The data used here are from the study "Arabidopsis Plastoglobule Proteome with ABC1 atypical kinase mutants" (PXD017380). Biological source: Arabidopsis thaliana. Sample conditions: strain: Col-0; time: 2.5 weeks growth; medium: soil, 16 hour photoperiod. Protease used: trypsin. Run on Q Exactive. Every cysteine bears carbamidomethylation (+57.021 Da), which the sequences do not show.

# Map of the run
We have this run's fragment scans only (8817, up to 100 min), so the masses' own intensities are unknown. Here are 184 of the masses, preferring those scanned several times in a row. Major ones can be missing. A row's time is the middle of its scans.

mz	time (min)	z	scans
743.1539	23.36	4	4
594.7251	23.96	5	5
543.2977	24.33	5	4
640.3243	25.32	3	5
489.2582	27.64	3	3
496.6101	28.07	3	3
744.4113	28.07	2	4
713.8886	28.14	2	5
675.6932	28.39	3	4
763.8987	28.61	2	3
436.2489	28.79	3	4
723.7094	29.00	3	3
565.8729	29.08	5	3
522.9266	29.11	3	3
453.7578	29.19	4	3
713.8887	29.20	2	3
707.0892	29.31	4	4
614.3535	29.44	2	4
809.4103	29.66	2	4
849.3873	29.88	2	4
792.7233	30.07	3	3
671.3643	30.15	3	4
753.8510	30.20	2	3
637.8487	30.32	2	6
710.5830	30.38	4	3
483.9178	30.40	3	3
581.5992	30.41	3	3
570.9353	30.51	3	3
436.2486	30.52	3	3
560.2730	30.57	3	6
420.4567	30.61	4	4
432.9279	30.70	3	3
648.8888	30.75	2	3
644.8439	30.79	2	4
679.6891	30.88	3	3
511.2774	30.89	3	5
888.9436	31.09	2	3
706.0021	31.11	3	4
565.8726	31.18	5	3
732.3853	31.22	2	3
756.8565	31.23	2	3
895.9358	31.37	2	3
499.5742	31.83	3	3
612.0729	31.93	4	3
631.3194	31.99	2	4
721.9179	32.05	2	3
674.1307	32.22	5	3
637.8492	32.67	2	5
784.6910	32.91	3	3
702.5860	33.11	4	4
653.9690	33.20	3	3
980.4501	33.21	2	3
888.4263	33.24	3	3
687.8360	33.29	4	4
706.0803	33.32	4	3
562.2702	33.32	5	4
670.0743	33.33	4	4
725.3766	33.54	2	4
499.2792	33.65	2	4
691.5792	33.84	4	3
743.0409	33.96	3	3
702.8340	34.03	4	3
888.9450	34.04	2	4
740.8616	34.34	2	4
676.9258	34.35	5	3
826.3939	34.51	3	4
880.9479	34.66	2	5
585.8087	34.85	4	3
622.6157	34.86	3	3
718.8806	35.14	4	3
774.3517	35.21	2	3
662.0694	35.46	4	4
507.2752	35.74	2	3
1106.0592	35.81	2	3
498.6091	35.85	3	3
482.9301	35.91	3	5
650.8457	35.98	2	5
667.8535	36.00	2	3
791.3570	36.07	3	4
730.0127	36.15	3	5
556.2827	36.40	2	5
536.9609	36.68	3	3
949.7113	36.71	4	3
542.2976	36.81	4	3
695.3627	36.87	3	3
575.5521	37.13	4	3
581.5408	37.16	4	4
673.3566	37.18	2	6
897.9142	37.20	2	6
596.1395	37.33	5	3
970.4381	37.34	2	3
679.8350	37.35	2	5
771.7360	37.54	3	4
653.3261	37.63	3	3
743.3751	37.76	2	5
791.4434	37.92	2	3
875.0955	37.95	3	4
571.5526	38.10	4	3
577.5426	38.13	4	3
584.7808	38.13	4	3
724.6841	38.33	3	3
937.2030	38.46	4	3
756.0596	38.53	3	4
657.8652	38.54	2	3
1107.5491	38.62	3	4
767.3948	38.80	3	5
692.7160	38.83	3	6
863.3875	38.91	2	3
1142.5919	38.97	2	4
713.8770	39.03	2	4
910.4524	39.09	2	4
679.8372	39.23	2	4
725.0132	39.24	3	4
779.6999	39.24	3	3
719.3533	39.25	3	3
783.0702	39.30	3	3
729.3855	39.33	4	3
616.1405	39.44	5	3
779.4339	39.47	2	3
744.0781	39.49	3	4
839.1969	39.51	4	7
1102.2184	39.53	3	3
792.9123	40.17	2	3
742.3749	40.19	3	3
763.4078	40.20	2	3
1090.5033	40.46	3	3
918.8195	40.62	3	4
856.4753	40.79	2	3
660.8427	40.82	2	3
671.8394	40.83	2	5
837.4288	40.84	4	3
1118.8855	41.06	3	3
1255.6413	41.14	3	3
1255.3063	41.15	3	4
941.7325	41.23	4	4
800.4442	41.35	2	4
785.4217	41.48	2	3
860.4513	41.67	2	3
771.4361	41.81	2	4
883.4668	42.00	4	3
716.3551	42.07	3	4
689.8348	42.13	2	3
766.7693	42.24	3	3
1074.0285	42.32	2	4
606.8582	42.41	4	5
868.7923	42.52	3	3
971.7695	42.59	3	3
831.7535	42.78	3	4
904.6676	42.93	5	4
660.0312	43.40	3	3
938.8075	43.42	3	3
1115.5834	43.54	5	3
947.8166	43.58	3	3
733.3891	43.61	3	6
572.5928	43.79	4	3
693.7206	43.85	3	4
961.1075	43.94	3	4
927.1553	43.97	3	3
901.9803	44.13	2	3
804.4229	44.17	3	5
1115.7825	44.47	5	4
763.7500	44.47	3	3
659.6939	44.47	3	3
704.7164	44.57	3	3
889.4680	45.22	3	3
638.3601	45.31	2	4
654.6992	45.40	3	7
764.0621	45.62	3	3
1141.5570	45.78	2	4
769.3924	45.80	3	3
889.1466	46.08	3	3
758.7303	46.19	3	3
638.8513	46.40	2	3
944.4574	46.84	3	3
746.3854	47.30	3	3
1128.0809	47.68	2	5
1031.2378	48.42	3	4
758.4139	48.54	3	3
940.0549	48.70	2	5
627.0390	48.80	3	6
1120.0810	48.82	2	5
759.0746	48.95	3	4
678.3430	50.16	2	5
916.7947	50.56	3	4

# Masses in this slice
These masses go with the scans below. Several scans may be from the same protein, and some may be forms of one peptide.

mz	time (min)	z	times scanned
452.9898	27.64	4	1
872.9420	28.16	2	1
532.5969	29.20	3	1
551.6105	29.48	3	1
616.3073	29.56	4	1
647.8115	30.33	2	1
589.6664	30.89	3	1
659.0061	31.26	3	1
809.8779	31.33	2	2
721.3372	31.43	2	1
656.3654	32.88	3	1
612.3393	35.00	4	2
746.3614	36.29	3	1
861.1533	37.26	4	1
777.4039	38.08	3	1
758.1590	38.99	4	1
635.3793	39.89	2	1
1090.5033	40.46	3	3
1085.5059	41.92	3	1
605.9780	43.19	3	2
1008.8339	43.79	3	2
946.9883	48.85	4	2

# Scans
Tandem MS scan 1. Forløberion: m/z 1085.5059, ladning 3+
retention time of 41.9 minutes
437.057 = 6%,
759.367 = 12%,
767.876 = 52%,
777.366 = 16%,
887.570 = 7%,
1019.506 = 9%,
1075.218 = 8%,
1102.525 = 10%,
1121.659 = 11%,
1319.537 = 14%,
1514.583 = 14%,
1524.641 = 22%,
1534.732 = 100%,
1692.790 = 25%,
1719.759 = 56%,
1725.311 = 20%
Sequences that fit:
1) LMDYGFHGPTMSWPVPGTLM[Oxidation]IEPTESESK with an M+1 precursor 35%
2) LMDYGFHGPTMSWPVP[Oxidation]GTLMIEPTESESK with an M+1 precursor 25%
Source protein: Glycine dehydrogenase (decarboxylating) 1, mitochondrial (GLDP1, Q94B78) (or a close relative), if the peptide is right
Ion assignments under the best match:
* 759.367 = y14-NH3²⁺
* 767.876 = y14²⁺
* 777.366 = y7
* 1019.506 = y9
* 1102.525 = y10-CH4SO
* 1319.537 = b12-H2O
* 1534.732 = y14
* 1719.759 = b15

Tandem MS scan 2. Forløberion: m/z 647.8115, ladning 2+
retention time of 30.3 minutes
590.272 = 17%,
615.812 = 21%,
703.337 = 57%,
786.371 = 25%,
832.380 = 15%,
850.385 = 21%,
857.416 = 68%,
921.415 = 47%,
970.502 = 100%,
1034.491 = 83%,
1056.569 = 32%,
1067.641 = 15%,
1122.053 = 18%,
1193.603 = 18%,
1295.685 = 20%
Sequences that fit:
1) LM[Oxidation]IAM[Oxidation]LNGDER 90%
Source protein: Stromal processing peptidase, chloroplastic (SPP, Q9FIH8)
Ion assignments:
* 615.812 = precursor-CH4SO²⁺
* 703.337 = y6
* 786.371 = y7-CH4SO
* 850.385 = y7
* 857.416 = y8-CH4SO
* 921.415 = y8
* 970.502 = y9-CH4SO
* 1034.491 = y9

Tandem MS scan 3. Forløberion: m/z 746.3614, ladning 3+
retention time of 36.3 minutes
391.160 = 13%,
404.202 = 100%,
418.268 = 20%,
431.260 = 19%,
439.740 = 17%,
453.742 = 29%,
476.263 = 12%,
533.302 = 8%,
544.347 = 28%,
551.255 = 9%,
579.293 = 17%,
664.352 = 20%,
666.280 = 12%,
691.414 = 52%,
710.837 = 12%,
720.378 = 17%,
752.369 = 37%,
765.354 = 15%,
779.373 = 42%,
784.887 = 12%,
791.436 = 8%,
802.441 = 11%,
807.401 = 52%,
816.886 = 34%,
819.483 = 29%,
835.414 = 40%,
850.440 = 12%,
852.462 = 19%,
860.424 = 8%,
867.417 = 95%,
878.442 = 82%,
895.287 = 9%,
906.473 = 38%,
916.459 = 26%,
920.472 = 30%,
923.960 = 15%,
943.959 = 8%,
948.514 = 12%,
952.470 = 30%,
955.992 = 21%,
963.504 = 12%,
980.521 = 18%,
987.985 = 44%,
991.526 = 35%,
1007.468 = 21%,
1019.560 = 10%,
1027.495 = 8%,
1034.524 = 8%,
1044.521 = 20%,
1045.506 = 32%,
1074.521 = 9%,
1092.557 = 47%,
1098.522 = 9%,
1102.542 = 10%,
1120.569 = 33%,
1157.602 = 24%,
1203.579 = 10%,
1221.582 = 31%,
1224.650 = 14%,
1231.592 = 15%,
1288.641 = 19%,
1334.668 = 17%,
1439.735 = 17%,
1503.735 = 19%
Sequences that fit:
1) FDAGLTESQMIQHM[Oxidation]VDLASK 99%
Source protein: Glycine dehydrogenase (decarboxylating) 1, mitochondrial (GLDP1, Q94B78)
Ion assignments:
* 391.160 = b4
* 418.268 = y4
* 533.302 = y5
* 752.369 = y13²⁺
* 816.886 = y14²⁺
* 835.414 = y15-CH4SO²⁺
* 852.462 = y8-CH4SO
* 867.417 = y15²⁺
* 916.459 = y8
* 920.472 = y17-CH4SO²⁺
* 923.960 = y16²⁺
* 943.959 = y17-NH3²⁺
* 952.470 = y17²⁺
* 955.992 = y18-CH4SO²⁺
* 980.521 = y9-CH4SO
* 987.985 = y18²⁺
* 1027.495 = y9-NH3
* 1044.521 = y9
* 1045.506 = y19²⁺
* 1157.602 = y10
* 1224.650 = y11-CH4SO
* 1288.641 = y11
* 1439.735 = y13-CH4SO
* 1503.735 = y13

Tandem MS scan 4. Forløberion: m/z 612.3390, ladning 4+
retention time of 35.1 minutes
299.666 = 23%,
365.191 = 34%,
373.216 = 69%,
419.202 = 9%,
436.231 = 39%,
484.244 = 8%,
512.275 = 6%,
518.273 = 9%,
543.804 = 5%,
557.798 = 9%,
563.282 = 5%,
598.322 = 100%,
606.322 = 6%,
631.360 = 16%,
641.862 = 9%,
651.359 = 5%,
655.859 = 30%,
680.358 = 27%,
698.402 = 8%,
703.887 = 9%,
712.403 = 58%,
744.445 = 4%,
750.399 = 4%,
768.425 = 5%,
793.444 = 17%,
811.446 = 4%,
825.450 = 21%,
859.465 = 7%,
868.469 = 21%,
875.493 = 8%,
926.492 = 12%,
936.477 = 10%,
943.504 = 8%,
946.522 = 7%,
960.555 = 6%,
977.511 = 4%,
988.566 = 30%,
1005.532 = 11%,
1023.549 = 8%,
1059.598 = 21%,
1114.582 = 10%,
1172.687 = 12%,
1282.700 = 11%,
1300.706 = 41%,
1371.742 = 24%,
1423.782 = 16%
Sequences that fit:
1) NHLAPFLPSHPVIPTGGIPQPEK 99%
Source protein: Glycine dehydrogenase (decarboxylating) 1, mitochondrial (GLDP1, Q94B78)
Ion assignments:
* 299.666 = y5²⁺
* 365.191 = b3
* 419.202 = b4-NH3
* 436.231 = b4
* 484.244 = y4-NH3
* 512.275 = y10²⁺
* 518.273 = internal-PSHPV
* 557.798 = b10²⁺
* 598.322 = y5
* 606.322 = b11²⁺
* 631.360 = internal-PSHPVI
* 655.859 = b12²⁺
* 680.358 = b6
* 703.887 = b13-NH3²⁺
* 712.403 = b13²⁺
* 768.425 = y7
* 793.444 = b7
* 811.446 = b15²⁺
* 825.450 = y8
* 859.465 = b17-H2O²⁺
* 868.469 = b17²⁺
* 875.493 = y17-NH3²⁺
* 926.492 = y9
* 977.511 = b9
* 1005.532 = y10-H2O
* 1023.549 = y10
* 1114.582 = b10
* 1423.782 = b13

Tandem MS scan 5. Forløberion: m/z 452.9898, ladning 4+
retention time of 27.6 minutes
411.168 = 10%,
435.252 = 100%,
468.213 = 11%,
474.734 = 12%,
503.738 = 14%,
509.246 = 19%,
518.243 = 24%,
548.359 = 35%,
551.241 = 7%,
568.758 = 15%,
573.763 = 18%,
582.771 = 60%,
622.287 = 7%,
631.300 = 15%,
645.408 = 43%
Sequences that fit:
1) ASHDSAKPPGSEPILFR 90%
Source protein: Stromal processing peptidase, chloroplastic (SPP, Q9FIH8)
Ion assignments:
* 411.168 = b4
* 468.213 = internal-PPGSE
* 474.734 = b10²⁺
* 509.246 = b11-H2O²⁺
* 548.359 = y4
* 573.763 = b12-H2O²⁺
* 582.771 = b12²⁺
* 622.287 = b13-H2O²⁺
* 631.300 = b13²⁺
* 645.408 = y5

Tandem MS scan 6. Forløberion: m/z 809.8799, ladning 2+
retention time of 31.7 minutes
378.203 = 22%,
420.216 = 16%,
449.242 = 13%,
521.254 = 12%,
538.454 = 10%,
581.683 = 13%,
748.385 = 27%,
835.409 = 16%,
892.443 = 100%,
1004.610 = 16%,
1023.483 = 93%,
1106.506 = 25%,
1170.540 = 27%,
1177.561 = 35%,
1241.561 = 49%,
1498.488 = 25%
Sequences that fit:
1) TYIAM[Oxidation]MGSGGLTDASK 95%
Source protein: Glycine dehydrogenase (decarboxylating) 1, mitochondrial (GLDP1, Q94B78) (or a close relative)
Ion assignments:
* 378.203 = b3
* 420.216 = y4
* 449.242 = b4
* 521.254 = y5
* 748.385 = y8
* 835.409 = y9
* 892.443 = y10
* 1023.483 = y11
* 1170.540 = y12
* 1177.561 = y13-CH4SO
* 1241.561 = y13

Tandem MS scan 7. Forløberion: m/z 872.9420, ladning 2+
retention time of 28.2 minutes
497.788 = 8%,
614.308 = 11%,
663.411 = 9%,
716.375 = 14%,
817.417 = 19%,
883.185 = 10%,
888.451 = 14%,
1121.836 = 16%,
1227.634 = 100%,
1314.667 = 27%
Sequences that fit:
1) ISETSPEIATGGGGGNIGK 90%
Source protein: Protein RETICULATA-RELATED 1, chloroplastic (AN1_LOCUS23219, A0A654G4D5)
Ion assignments:
* 716.375 = y9
* 817.417 = y10
* 888.451 = y11
* 1227.634 = y14
* 1314.667 = y15

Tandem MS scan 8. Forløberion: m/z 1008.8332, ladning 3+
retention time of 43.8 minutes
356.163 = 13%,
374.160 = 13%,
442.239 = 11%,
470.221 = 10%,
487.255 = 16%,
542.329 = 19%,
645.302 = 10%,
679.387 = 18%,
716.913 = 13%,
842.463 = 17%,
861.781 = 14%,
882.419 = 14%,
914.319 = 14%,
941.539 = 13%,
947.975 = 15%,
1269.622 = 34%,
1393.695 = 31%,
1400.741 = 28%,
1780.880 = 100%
Sequences that fit:
1) ATSNICTAQALLANMAAM[Oxidation]YAVYHGPAGLK 80%
2) ATSNICTAQALLANM[Oxidation]AAMYAVYHGPAGLK 10%
Source protein: Glycine dehydrogenase (decarboxylating) 1, mitochondrial (GLDP1, Q94B78)
Ion assignments under the best match:
* 356.163 = b4-H2O
* 374.160 = b4
* 470.221 = b5-NH3
* 487.255 = b5
* 542.329 = y6
* 679.387 = y7
* 842.463 = y8
* 882.419 = y17-NH3²⁺
* 941.539 = y9
* 1269.622 = y24²⁺
* 1393.695 = y13
* 1400.741 = y14-CH4SO
* 1780.880 = y17

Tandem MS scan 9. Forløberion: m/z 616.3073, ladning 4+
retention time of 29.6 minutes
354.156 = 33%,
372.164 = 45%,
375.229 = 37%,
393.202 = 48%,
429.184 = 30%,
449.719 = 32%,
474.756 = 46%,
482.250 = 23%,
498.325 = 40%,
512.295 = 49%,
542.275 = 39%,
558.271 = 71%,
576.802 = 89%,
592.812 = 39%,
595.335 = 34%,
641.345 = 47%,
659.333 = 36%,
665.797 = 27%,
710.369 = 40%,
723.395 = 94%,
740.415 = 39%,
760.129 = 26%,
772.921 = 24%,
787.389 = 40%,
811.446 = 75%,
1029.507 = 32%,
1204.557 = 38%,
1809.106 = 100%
Sequences that fit:
1) SFHGLVVAHALNGDEQGAM[Oxidation]HSLR 99%
Source protein: T6K12.12 protein (T6K12.12, Q9M8Y2)
Ion assignments:
* 354.156 = b3-H2O
* 372.164 = b3
* 375.229 = y3
* 429.184 = b4
* 449.719 = y8-NH3²⁺
* 474.756 = b9²⁺
* 512.295 = y4
* 542.275 = b5
* 595.335 = y5-CH4SO
* 641.345 = b6
* 659.333 = y5
* 665.797 = y12²⁺
* 723.395 = y7-CH4SO
* 740.415 = b7
* 787.389 = y7
* 811.446 = b8

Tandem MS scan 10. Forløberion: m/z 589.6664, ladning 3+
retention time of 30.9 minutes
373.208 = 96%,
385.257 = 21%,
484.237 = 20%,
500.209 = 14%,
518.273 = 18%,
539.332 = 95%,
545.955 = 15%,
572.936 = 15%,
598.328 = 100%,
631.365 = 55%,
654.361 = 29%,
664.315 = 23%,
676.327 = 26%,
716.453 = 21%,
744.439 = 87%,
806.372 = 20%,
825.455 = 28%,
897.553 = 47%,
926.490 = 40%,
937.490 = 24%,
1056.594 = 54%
Compared with scan 4, the neutral mass is about 679.35 Da lighter. Shared peaks include scan 4's y5, y8 and y9. Shifted by that mass: that scan's b13 to 744.439 (b7 here).
Sequences that fit:
1) LPSHPVIPTGGIPQPEK 90%
Source protein: Glycine dehydrogenase (decarboxylating) 1, mitochondrial (GLDP1, Q94B78)
Ion assignments:
* 373.208 = y3
* 484.237 = y4-NH3
* 598.328 = y5
* 631.365 = b6
* 716.453 = a7
* 744.439 = b7
* 825.455 = y8
* 926.490 = y9
* 1056.594 = b11

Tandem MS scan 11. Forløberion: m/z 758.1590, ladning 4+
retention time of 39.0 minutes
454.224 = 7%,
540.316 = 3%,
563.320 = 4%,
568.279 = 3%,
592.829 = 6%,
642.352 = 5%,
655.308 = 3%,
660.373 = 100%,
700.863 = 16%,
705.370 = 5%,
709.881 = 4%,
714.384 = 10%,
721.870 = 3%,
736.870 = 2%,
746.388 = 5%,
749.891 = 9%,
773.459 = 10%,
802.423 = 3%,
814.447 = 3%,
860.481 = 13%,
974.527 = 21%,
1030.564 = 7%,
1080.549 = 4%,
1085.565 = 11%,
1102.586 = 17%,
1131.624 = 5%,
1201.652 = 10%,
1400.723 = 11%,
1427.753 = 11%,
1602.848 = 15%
Sequences that fit:
1) VFASGKPVPFTAESLAPEVQNSIPSSLTR 90%
Source protein: Glycine dehydrogenase (decarboxylating) 1, mitochondrial (GLDP1, Q94B78)
Ion assignments:
* 563.320 = y5
* 592.829 = b12-H2O²⁺
* 642.352 = y6-H2O
* 655.308 = internal-PEVQNS
* 660.373 = y6
* 700.863 = b14-H2O²⁺
* 705.370 = y13-H2O²⁺
* 709.881 = b14²⁺
* 714.384 = y13²⁺
* 749.891 = y14²⁺
* 773.459 = y7
* 860.481 = y8
* 974.527 = y9
* 1030.564 = b10
* 1085.565 = b21²⁺
* 1102.586 = y10
* 1131.624 = b11
* 1201.652 = y11
* 1400.723 = b14-H2O
* 1427.753 = y13
* 1602.848 = b16

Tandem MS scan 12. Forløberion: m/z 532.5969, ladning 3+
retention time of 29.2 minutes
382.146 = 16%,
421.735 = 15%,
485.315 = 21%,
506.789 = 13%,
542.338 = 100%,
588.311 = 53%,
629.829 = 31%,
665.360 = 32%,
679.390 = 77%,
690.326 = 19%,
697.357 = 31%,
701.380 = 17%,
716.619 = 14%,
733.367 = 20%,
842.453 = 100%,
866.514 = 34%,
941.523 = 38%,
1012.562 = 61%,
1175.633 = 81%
Sequences that fit:
1) MAAM[Oxidation]YAVYHGPAGLK 90%
2) M[Oxidation]AAMYAVYHGPAGLK 5%
Source protein: Glycine dehydrogenase (decarboxylating) 1, mitochondrial (GLDP1, Q94B78)
Ion assignments under the best match:
* 382.146 = internal-AM[Oxidation]Y
* 421.735 = y8²⁺
* 485.315 = y5
* 506.789 = y10²⁺
* 542.338 = y6
* 588.311 = y11²⁺
* 665.360 = y13-CH4SO²⁺
* 679.390 = y7
* 697.357 = y13²⁺
* 842.453 = y8
* 941.523 = y9
* 1012.562 = y10
* 1175.633 = y11

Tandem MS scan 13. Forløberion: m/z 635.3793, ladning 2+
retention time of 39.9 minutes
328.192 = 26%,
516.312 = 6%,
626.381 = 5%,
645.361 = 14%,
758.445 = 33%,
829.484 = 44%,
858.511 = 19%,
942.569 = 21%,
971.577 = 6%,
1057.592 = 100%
Sequences that fit:
1) LVDLALEEIVR 99%
Source protein: Zinc protease PQQL-like (At5g56730, Q9FJT9)
Ion assignments:
* 328.192 = b3
* 516.312 = y4
* 645.361 = y5
* 758.445 = y6
* 829.484 = y7
* 942.569 = y8
* 1057.592 = y9

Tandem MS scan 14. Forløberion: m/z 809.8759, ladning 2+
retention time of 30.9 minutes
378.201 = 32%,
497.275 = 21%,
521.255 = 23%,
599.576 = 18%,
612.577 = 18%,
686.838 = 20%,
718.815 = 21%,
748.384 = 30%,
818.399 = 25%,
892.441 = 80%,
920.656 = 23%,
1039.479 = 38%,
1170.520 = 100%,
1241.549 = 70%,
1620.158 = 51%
Same precursor as scan 6. A modification may sit on another residue here, which would move the fragments between the two sites. Recurring here: scan 6's b3, y5, y8, y10, y12 and y13.
Sequences that fit:
1) TYIAMM[Oxidation]GSGGLTDASK 90%
Source protein: Glycine dehydrogenase (decarboxylating) 1, mitochondrial (GLDP1, Q94B78) (or a close relative)
Ion assignments:
* 378.201 = b3
* 521.255 = y5
* 748.384 = y8
* 818.399 = y9-NH3
* 892.441 = y10
* 1039.479 = y11
* 1170.520 = y12
* 1241.549 = y13

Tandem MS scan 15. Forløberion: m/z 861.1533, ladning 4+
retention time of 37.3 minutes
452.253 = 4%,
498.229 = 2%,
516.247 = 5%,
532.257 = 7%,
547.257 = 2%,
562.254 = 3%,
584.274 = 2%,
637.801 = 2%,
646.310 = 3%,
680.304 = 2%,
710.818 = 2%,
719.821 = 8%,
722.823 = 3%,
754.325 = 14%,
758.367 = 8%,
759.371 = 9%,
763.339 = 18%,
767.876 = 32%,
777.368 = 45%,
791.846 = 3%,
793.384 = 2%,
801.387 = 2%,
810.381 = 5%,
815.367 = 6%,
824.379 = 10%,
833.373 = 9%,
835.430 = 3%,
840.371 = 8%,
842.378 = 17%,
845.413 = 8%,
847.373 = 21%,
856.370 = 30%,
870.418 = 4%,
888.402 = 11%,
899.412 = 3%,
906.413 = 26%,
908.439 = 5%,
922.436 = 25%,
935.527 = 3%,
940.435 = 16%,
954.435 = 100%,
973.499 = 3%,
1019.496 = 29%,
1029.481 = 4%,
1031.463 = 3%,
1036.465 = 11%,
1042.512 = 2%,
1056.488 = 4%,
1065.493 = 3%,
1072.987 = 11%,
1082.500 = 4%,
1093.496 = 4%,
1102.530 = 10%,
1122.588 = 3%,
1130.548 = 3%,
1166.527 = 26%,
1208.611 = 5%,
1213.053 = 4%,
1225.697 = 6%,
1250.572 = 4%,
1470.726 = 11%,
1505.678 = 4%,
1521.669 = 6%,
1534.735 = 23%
Sequences that fit:
1) RLMDYGFHGPTM[Dioxidation]SWPVPGTLM[Oxidation]IEPTESESK 20%
2) RLM[Dioxidation]DYGFHGPTMSWPVPGTLM[Oxidation]IEPTESESK 15%
Source protein: Glycine dehydrogenase (decarboxylating) 1, mitochondrial (GLDP1, Q94B78) (or a close relative), if the peptide is right
Ion assignments under the best match:
* 452.253 = internal-PVPGT
* 680.304 = y6
* 710.818 = b12-H2O²⁺
* 719.821 = b12²⁺
* 754.325 = b13-H2O²⁺
* 759.371 = b20³⁺
* 763.339 = b13²⁺
* 767.876 = y14²⁺
* 777.368 = y7
* 847.373 = b14-H2O²⁺
* 856.370 = b14²⁺
* 888.402 = y8-H2O
* 906.413 = y8
* 954.435 = b16²⁺
* 1019.496 = y9
* 1031.463 = b18²⁺
* 1072.987 = b19-H2O²⁺
* 1102.530 = y10-CH4SO
* 1166.527 = y10
* 1534.735 = y14

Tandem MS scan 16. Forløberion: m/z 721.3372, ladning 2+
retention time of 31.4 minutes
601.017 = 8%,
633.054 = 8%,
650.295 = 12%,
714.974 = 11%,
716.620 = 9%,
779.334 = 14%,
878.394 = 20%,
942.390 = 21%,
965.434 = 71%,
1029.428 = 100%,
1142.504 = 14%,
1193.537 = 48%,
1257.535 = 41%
Sequences that fit:
1) ALDISYEM[Oxidation]EAAGR 99%
Source protein: T6K12.12 protein (T6K12.12, Q9M8Y2)
Ion assignments:
* 650.295 = y6
* 779.334 = y7
* 878.394 = y8-CH4SO
* 942.390 = y8
* 965.434 = y9-CH4SO
* 1029.428 = y9
* 1142.504 = y10
* 1193.537 = y11-CH4SO
* 1257.535 = y11

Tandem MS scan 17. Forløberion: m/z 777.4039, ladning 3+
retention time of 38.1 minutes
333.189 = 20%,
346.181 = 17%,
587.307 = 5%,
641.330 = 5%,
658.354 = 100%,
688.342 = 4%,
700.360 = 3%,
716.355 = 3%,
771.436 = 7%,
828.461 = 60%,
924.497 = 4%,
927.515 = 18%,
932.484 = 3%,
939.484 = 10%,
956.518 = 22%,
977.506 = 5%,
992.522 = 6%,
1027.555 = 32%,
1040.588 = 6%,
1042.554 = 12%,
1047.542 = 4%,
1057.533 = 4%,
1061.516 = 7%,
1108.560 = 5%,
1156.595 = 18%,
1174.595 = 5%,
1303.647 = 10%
Sequences that fit:
1) M[Oxidation]VVSELKEELEAQGLPIDGTR 99%
Source protein: T6K12.12 protein (T6K12.12, Q9M8Y2)
Ion assignments:
* 333.189 = y3
* 346.181 = b3
* 641.330 = y6-NH3
* 658.354 = y6
* 771.436 = y7
* 828.461 = y8
* 932.484 = b8
* 939.484 = y9-NH3
* 956.518 = y9
* 1027.555 = y10
* 1042.554 = y19²⁺
* 1061.516 = b9
* 1156.595 = y11
* 1174.595 = b10
* 1303.647 = b11

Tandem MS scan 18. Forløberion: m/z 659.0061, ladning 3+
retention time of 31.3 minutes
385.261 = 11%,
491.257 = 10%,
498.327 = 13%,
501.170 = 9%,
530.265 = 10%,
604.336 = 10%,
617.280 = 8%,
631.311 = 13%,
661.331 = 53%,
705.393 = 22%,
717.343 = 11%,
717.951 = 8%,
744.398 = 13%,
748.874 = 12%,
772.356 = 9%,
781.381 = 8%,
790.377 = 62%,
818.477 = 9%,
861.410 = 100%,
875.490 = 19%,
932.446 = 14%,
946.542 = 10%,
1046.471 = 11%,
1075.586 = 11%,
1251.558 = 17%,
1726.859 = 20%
Sequences that fit:
1) ILTAVVQGM[Oxidation]NAAEGNTDVR 90%
Source protein: Importin subunit beta-1 (KPNB1, Q9FJD4)
Ion assignments:
* 498.327 = b5
* 661.331 = y6
* 772.356 = y7-H2O
* 790.377 = y7
* 861.410 = y8
* 932.446 = y9
* 1046.471 = y10

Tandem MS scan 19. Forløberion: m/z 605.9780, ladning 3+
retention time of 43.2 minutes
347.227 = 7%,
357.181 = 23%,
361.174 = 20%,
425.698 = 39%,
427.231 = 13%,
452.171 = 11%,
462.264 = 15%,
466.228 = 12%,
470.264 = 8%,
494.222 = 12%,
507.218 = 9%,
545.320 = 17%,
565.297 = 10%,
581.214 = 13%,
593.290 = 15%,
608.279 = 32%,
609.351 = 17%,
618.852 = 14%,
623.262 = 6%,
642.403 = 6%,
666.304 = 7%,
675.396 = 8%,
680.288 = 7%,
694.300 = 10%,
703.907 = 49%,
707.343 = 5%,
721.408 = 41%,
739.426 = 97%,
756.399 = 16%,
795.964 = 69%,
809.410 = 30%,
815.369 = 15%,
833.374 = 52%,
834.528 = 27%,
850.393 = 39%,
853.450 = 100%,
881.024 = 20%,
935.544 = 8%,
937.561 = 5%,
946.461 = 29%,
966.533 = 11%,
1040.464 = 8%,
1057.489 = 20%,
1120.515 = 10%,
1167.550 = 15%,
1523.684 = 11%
Sequences that fit:
1) LGVAEVQELPFFDTVK plus an aluminium ion in place of three protons (+23.958 Da), site not determined 40%
Source protein: Glycine dehydrogenase (decarboxylating) 1, mitochondrial (GLDP1, Q94B78), if the peptide is right
Ion assignments:
* 347.227 = y3
* 357.181 = internal-VQE
* 427.231 = y7²⁺
* 452.171 = internal-AE[Cation:Al]VQ
* 462.264 = y4
* 466.228 = a5
* 470.264 = internal-VQEL
* 494.222 = b5
* 565.297 = a6
* 593.290 = b6
* 707.343 = internal-PFFDTV
* 756.399 = y6
* 833.374 = b8-NH3
* 850.393 = b8
* 853.450 = y7
* 946.461 = b9-NH3
* 966.533 = y8

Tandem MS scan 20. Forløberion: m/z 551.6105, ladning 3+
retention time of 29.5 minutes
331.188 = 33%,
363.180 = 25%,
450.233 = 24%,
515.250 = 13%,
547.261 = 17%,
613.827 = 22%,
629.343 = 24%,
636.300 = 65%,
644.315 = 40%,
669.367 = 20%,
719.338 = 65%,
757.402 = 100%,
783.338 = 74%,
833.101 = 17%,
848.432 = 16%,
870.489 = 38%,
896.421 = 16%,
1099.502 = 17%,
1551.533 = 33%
Sequences that fit:
1) GAPHPPSLLM[Oxidation]ADTW[Oxidation]K 40%
Source protein: Glycine dehydrogenase (decarboxylating) 1, mitochondrial (GLDP1, Q94B78) (or a close relative), if the peptide is right
Ion assignments:
* 363.180 = b4
* 450.233 = y3
* 547.261 = y4-H2O
* 629.343 = internal-PHPPSL
* 636.300 = y5
* 644.315 = b7
* 719.338 = y6-CH4SO
* 757.402 = b8
* 783.338 = y6
* 870.489 = b9
* 896.421 = y7

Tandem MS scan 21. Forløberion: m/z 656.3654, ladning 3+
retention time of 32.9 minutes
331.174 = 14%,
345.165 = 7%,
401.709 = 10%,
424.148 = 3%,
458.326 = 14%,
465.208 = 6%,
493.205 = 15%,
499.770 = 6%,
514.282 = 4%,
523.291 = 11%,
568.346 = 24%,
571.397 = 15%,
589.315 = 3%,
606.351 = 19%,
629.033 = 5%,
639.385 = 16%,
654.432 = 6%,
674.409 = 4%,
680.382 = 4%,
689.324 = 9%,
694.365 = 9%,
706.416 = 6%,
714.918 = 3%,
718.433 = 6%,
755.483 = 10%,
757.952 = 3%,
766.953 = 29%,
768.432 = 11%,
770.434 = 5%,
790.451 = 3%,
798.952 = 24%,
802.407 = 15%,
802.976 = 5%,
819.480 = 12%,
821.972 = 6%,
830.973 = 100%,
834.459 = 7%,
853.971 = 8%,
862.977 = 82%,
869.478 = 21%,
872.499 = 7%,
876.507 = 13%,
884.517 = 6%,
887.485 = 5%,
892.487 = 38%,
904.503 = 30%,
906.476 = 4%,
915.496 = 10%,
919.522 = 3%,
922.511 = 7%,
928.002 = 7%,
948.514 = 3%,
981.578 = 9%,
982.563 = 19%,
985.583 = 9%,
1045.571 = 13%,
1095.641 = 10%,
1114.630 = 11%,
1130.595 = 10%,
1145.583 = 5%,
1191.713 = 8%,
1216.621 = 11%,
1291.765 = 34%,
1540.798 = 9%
Sequences that fit:
1) ELGAGQRPLPETM[Oxidation]IALVR 99%
Source protein: T6K12.12 protein (T6K12.12, Q9M8Y2)
Ion assignments:
* 514.282 = y9-H2O²⁺
* 523.291 = y9²⁺
* 571.397 = y5
* 654.432 = y6-CH4SO
* 674.409 = y12-CH4SO²⁺
* 694.365 = b7-H2O
* 706.416 = y12²⁺
* 718.433 = y6
* 755.483 = y7-CH4SO
* 766.953 = y14-CH4SO²⁺
* 770.434 = y13²⁺
* 798.952 = y14²⁺
* 819.480 = y7
* 834.459 = y15²⁺
* 853.971 = y16-H2O²⁺
* 862.977 = y16²⁺
* 884.517 = y8-CH4SO
* 904.503 = b9-H2O
* 919.522 = y17²⁺
* 922.511 = b9
* 948.514 = y8
* 981.578 = y9-CH4SO
* 1045.571 = y9
* 1130.595 = b11-H2O
* 1191.713 = y11-CH4SO

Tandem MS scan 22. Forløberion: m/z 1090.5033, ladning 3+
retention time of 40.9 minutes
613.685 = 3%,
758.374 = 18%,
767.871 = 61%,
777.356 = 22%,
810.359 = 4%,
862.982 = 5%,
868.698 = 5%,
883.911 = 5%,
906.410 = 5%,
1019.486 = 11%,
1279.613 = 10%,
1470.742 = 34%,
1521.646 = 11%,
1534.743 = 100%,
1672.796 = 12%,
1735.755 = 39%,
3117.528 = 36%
Sequences that fit:
1) LMDYGFHGPTM[Oxidation]SWPVPGTLM[Oxidation]IEPTESESK 30%
2) LM[Oxidation]DYGFHGPTMSWPVPGTLM[Oxidation]IEPTESESK 25%
Source protein: Glycine dehydrogenase (decarboxylating) 1, mitochondrial (GLDP1, Q94B78) (or a close relative), if the peptide is right
Ion assignments under the best match:
* 767.871 = y14²⁺
* 777.356 = y7
* 906.410 = y8
* 1019.486 = y9
* 1279.613 = y11
* 1470.742 = y14-CH4SO
* 1521.646 = b13-H2O
* 1534.743 = y14
* 1735.755 = b15

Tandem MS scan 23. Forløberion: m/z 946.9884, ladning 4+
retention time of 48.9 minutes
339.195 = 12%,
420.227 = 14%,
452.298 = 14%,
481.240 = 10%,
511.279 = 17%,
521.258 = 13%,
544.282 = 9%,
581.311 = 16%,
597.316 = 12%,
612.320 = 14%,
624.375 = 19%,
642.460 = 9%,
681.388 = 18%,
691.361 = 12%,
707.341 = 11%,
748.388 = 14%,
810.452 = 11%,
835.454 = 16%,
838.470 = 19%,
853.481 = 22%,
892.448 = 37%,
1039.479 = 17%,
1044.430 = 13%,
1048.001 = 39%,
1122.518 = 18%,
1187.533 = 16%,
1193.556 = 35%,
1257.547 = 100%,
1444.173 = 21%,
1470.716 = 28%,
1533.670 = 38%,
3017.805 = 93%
Against scan 6, the neutral mass is about 2166.18 Da heavier. The peaks in common include scan 6's y5, y8 and y10.
Sequences that fit:
1) TAPLGAISAAPWGSALILPISYTYIAM[Oxidation]M[Oxidation]GSGGLTDASK 90%
Source protein: Glycine dehydrogenase (decarboxylating) 1, mitochondrial (GLDP1, Q94B78)
Ion assignments:
* 521.258 = y5
* 612.320 = internal-PWGSAL
* 624.375 = b7
* 691.361 = y7
* 748.388 = y8
* 853.481 = b10
* 892.448 = y10
* 1039.479 = y11
* 1048.001 = y20²⁺
* 1122.518 = y12-CH4SO
* 1193.556 = y13-CH4SO
* 1257.547 = y13

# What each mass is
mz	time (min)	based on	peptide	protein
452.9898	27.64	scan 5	ASHDSAKPPGSEPILFR	SPP
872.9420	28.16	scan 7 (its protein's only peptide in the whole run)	ISETSPEIATGGGGGNIGK	Protein RETICULATA-RELATED 1, chloroplastic (A0A654G4D5) (rests on one peptide)
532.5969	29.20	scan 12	MAAM[Oxidation]YAVYHGPAGLK (site uncertain)	GLDP1
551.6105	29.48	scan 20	GAPHPPSLLM[Oxidation]ADTW[Oxidation]K (only a guess)	GLDP1 (or a close relative), if the peptide is right
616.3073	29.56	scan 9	SFHGLVVAHALNGDEQGAM[Oxidation]HSLR	T6K12.12
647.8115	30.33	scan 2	LM[Oxidation]IAM[Oxidation]LNGDER	SPP
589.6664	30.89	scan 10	LPSHPVIPTGGIPQPEK	GLDP1
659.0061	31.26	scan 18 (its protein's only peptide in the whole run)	ILTAVVQGM[Oxidation]NAAEGNTDVR	KPNB1 (rests on one peptide)
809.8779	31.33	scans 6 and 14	TYIAM[Oxidation]MGSGGLTDASK	GLDP1 (or a close relative)
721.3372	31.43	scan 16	ALDISYEM[Oxidation]EAAGR	T6K12.12
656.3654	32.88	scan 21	ELGAGQRPLPETM[Oxidation]IALVR	T6K12.12
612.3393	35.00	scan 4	NHLAPFLPSHPVIPTGGIPQPEK	GLDP1
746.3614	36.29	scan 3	FDAGLTESQMIQHM[Oxidation]VDLASK	GLDP1
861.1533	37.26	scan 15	RLMDYGFHGPTM[Dioxidation]SWPVPGTLM[Oxidation]IEPTESESK (only a guess)	GLDP1 (or a close relative), if the peptide is right
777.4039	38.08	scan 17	M[Oxidation]VVSELKEELEAQGLPIDGTR	T6K12.12
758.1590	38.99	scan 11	VFASGKPVPFTAESLAPEVQNSIPSSLTR	GLDP1
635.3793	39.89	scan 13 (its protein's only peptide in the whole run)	LVDLALEEIVR	At5g56730 (rests on one peptide)
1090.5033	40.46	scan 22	LMDYGFHGPTM[Oxidation]SWPVPGTLM[Oxidation]IEPTESESK (only a guess)	GLDP1 (or a close relative), if the peptide is right
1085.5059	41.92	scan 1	LMDYGFHGPTMSWPVPGTLM[Oxidation]IEPTESESK with an M+1 precursor (only a guess)	GLDP1 (or a close relative), if the peptide is right
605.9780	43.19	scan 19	LGVAEVQELPFFDTVK with an aluminium ion in place of three protons (+23.958 Da); the site is not settled (only a guess)	GLDP1, if the peptide is right
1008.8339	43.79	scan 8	ATSNICTAQALLANMAAM[Oxidation]YAVYHGPAGLK (site uncertain)	GLDP1
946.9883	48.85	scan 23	TAPLGAISAAPWGSALILPISYTYIAM[Oxidation]M[Oxidation]GSGGLTDASK	GLDP1

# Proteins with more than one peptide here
- Scans 2 and 5: 2 peptides of Stromal processing peptidase, chloroplastic (SPP, Q9FIH8). These scans cover residues 907-917 and 973-989 of its 1265 residues.
- Scans 3, 4, 6, 8, 10, 11, 12, 14 and 23: 8 peptides of Glycine dehydrogenase (decarboxylating) 1, mitochondrial (GLDP1, Q94B78). These scans cover residues 125-144, 397-425, 507-535 and 794-854 of its 1037 residues. 1 of the peptides could also come from a close relative. Scans 1, 15, 19, 20 and 22 may belong here too.
- Scans 9, 16, 17 and 21: 4 peptides of T6K12.12 protein (T6K12.12, Q9M8Y2). These scans cover residues 110-132, 134-151, 231-243 and 540-560 of its 913 residues.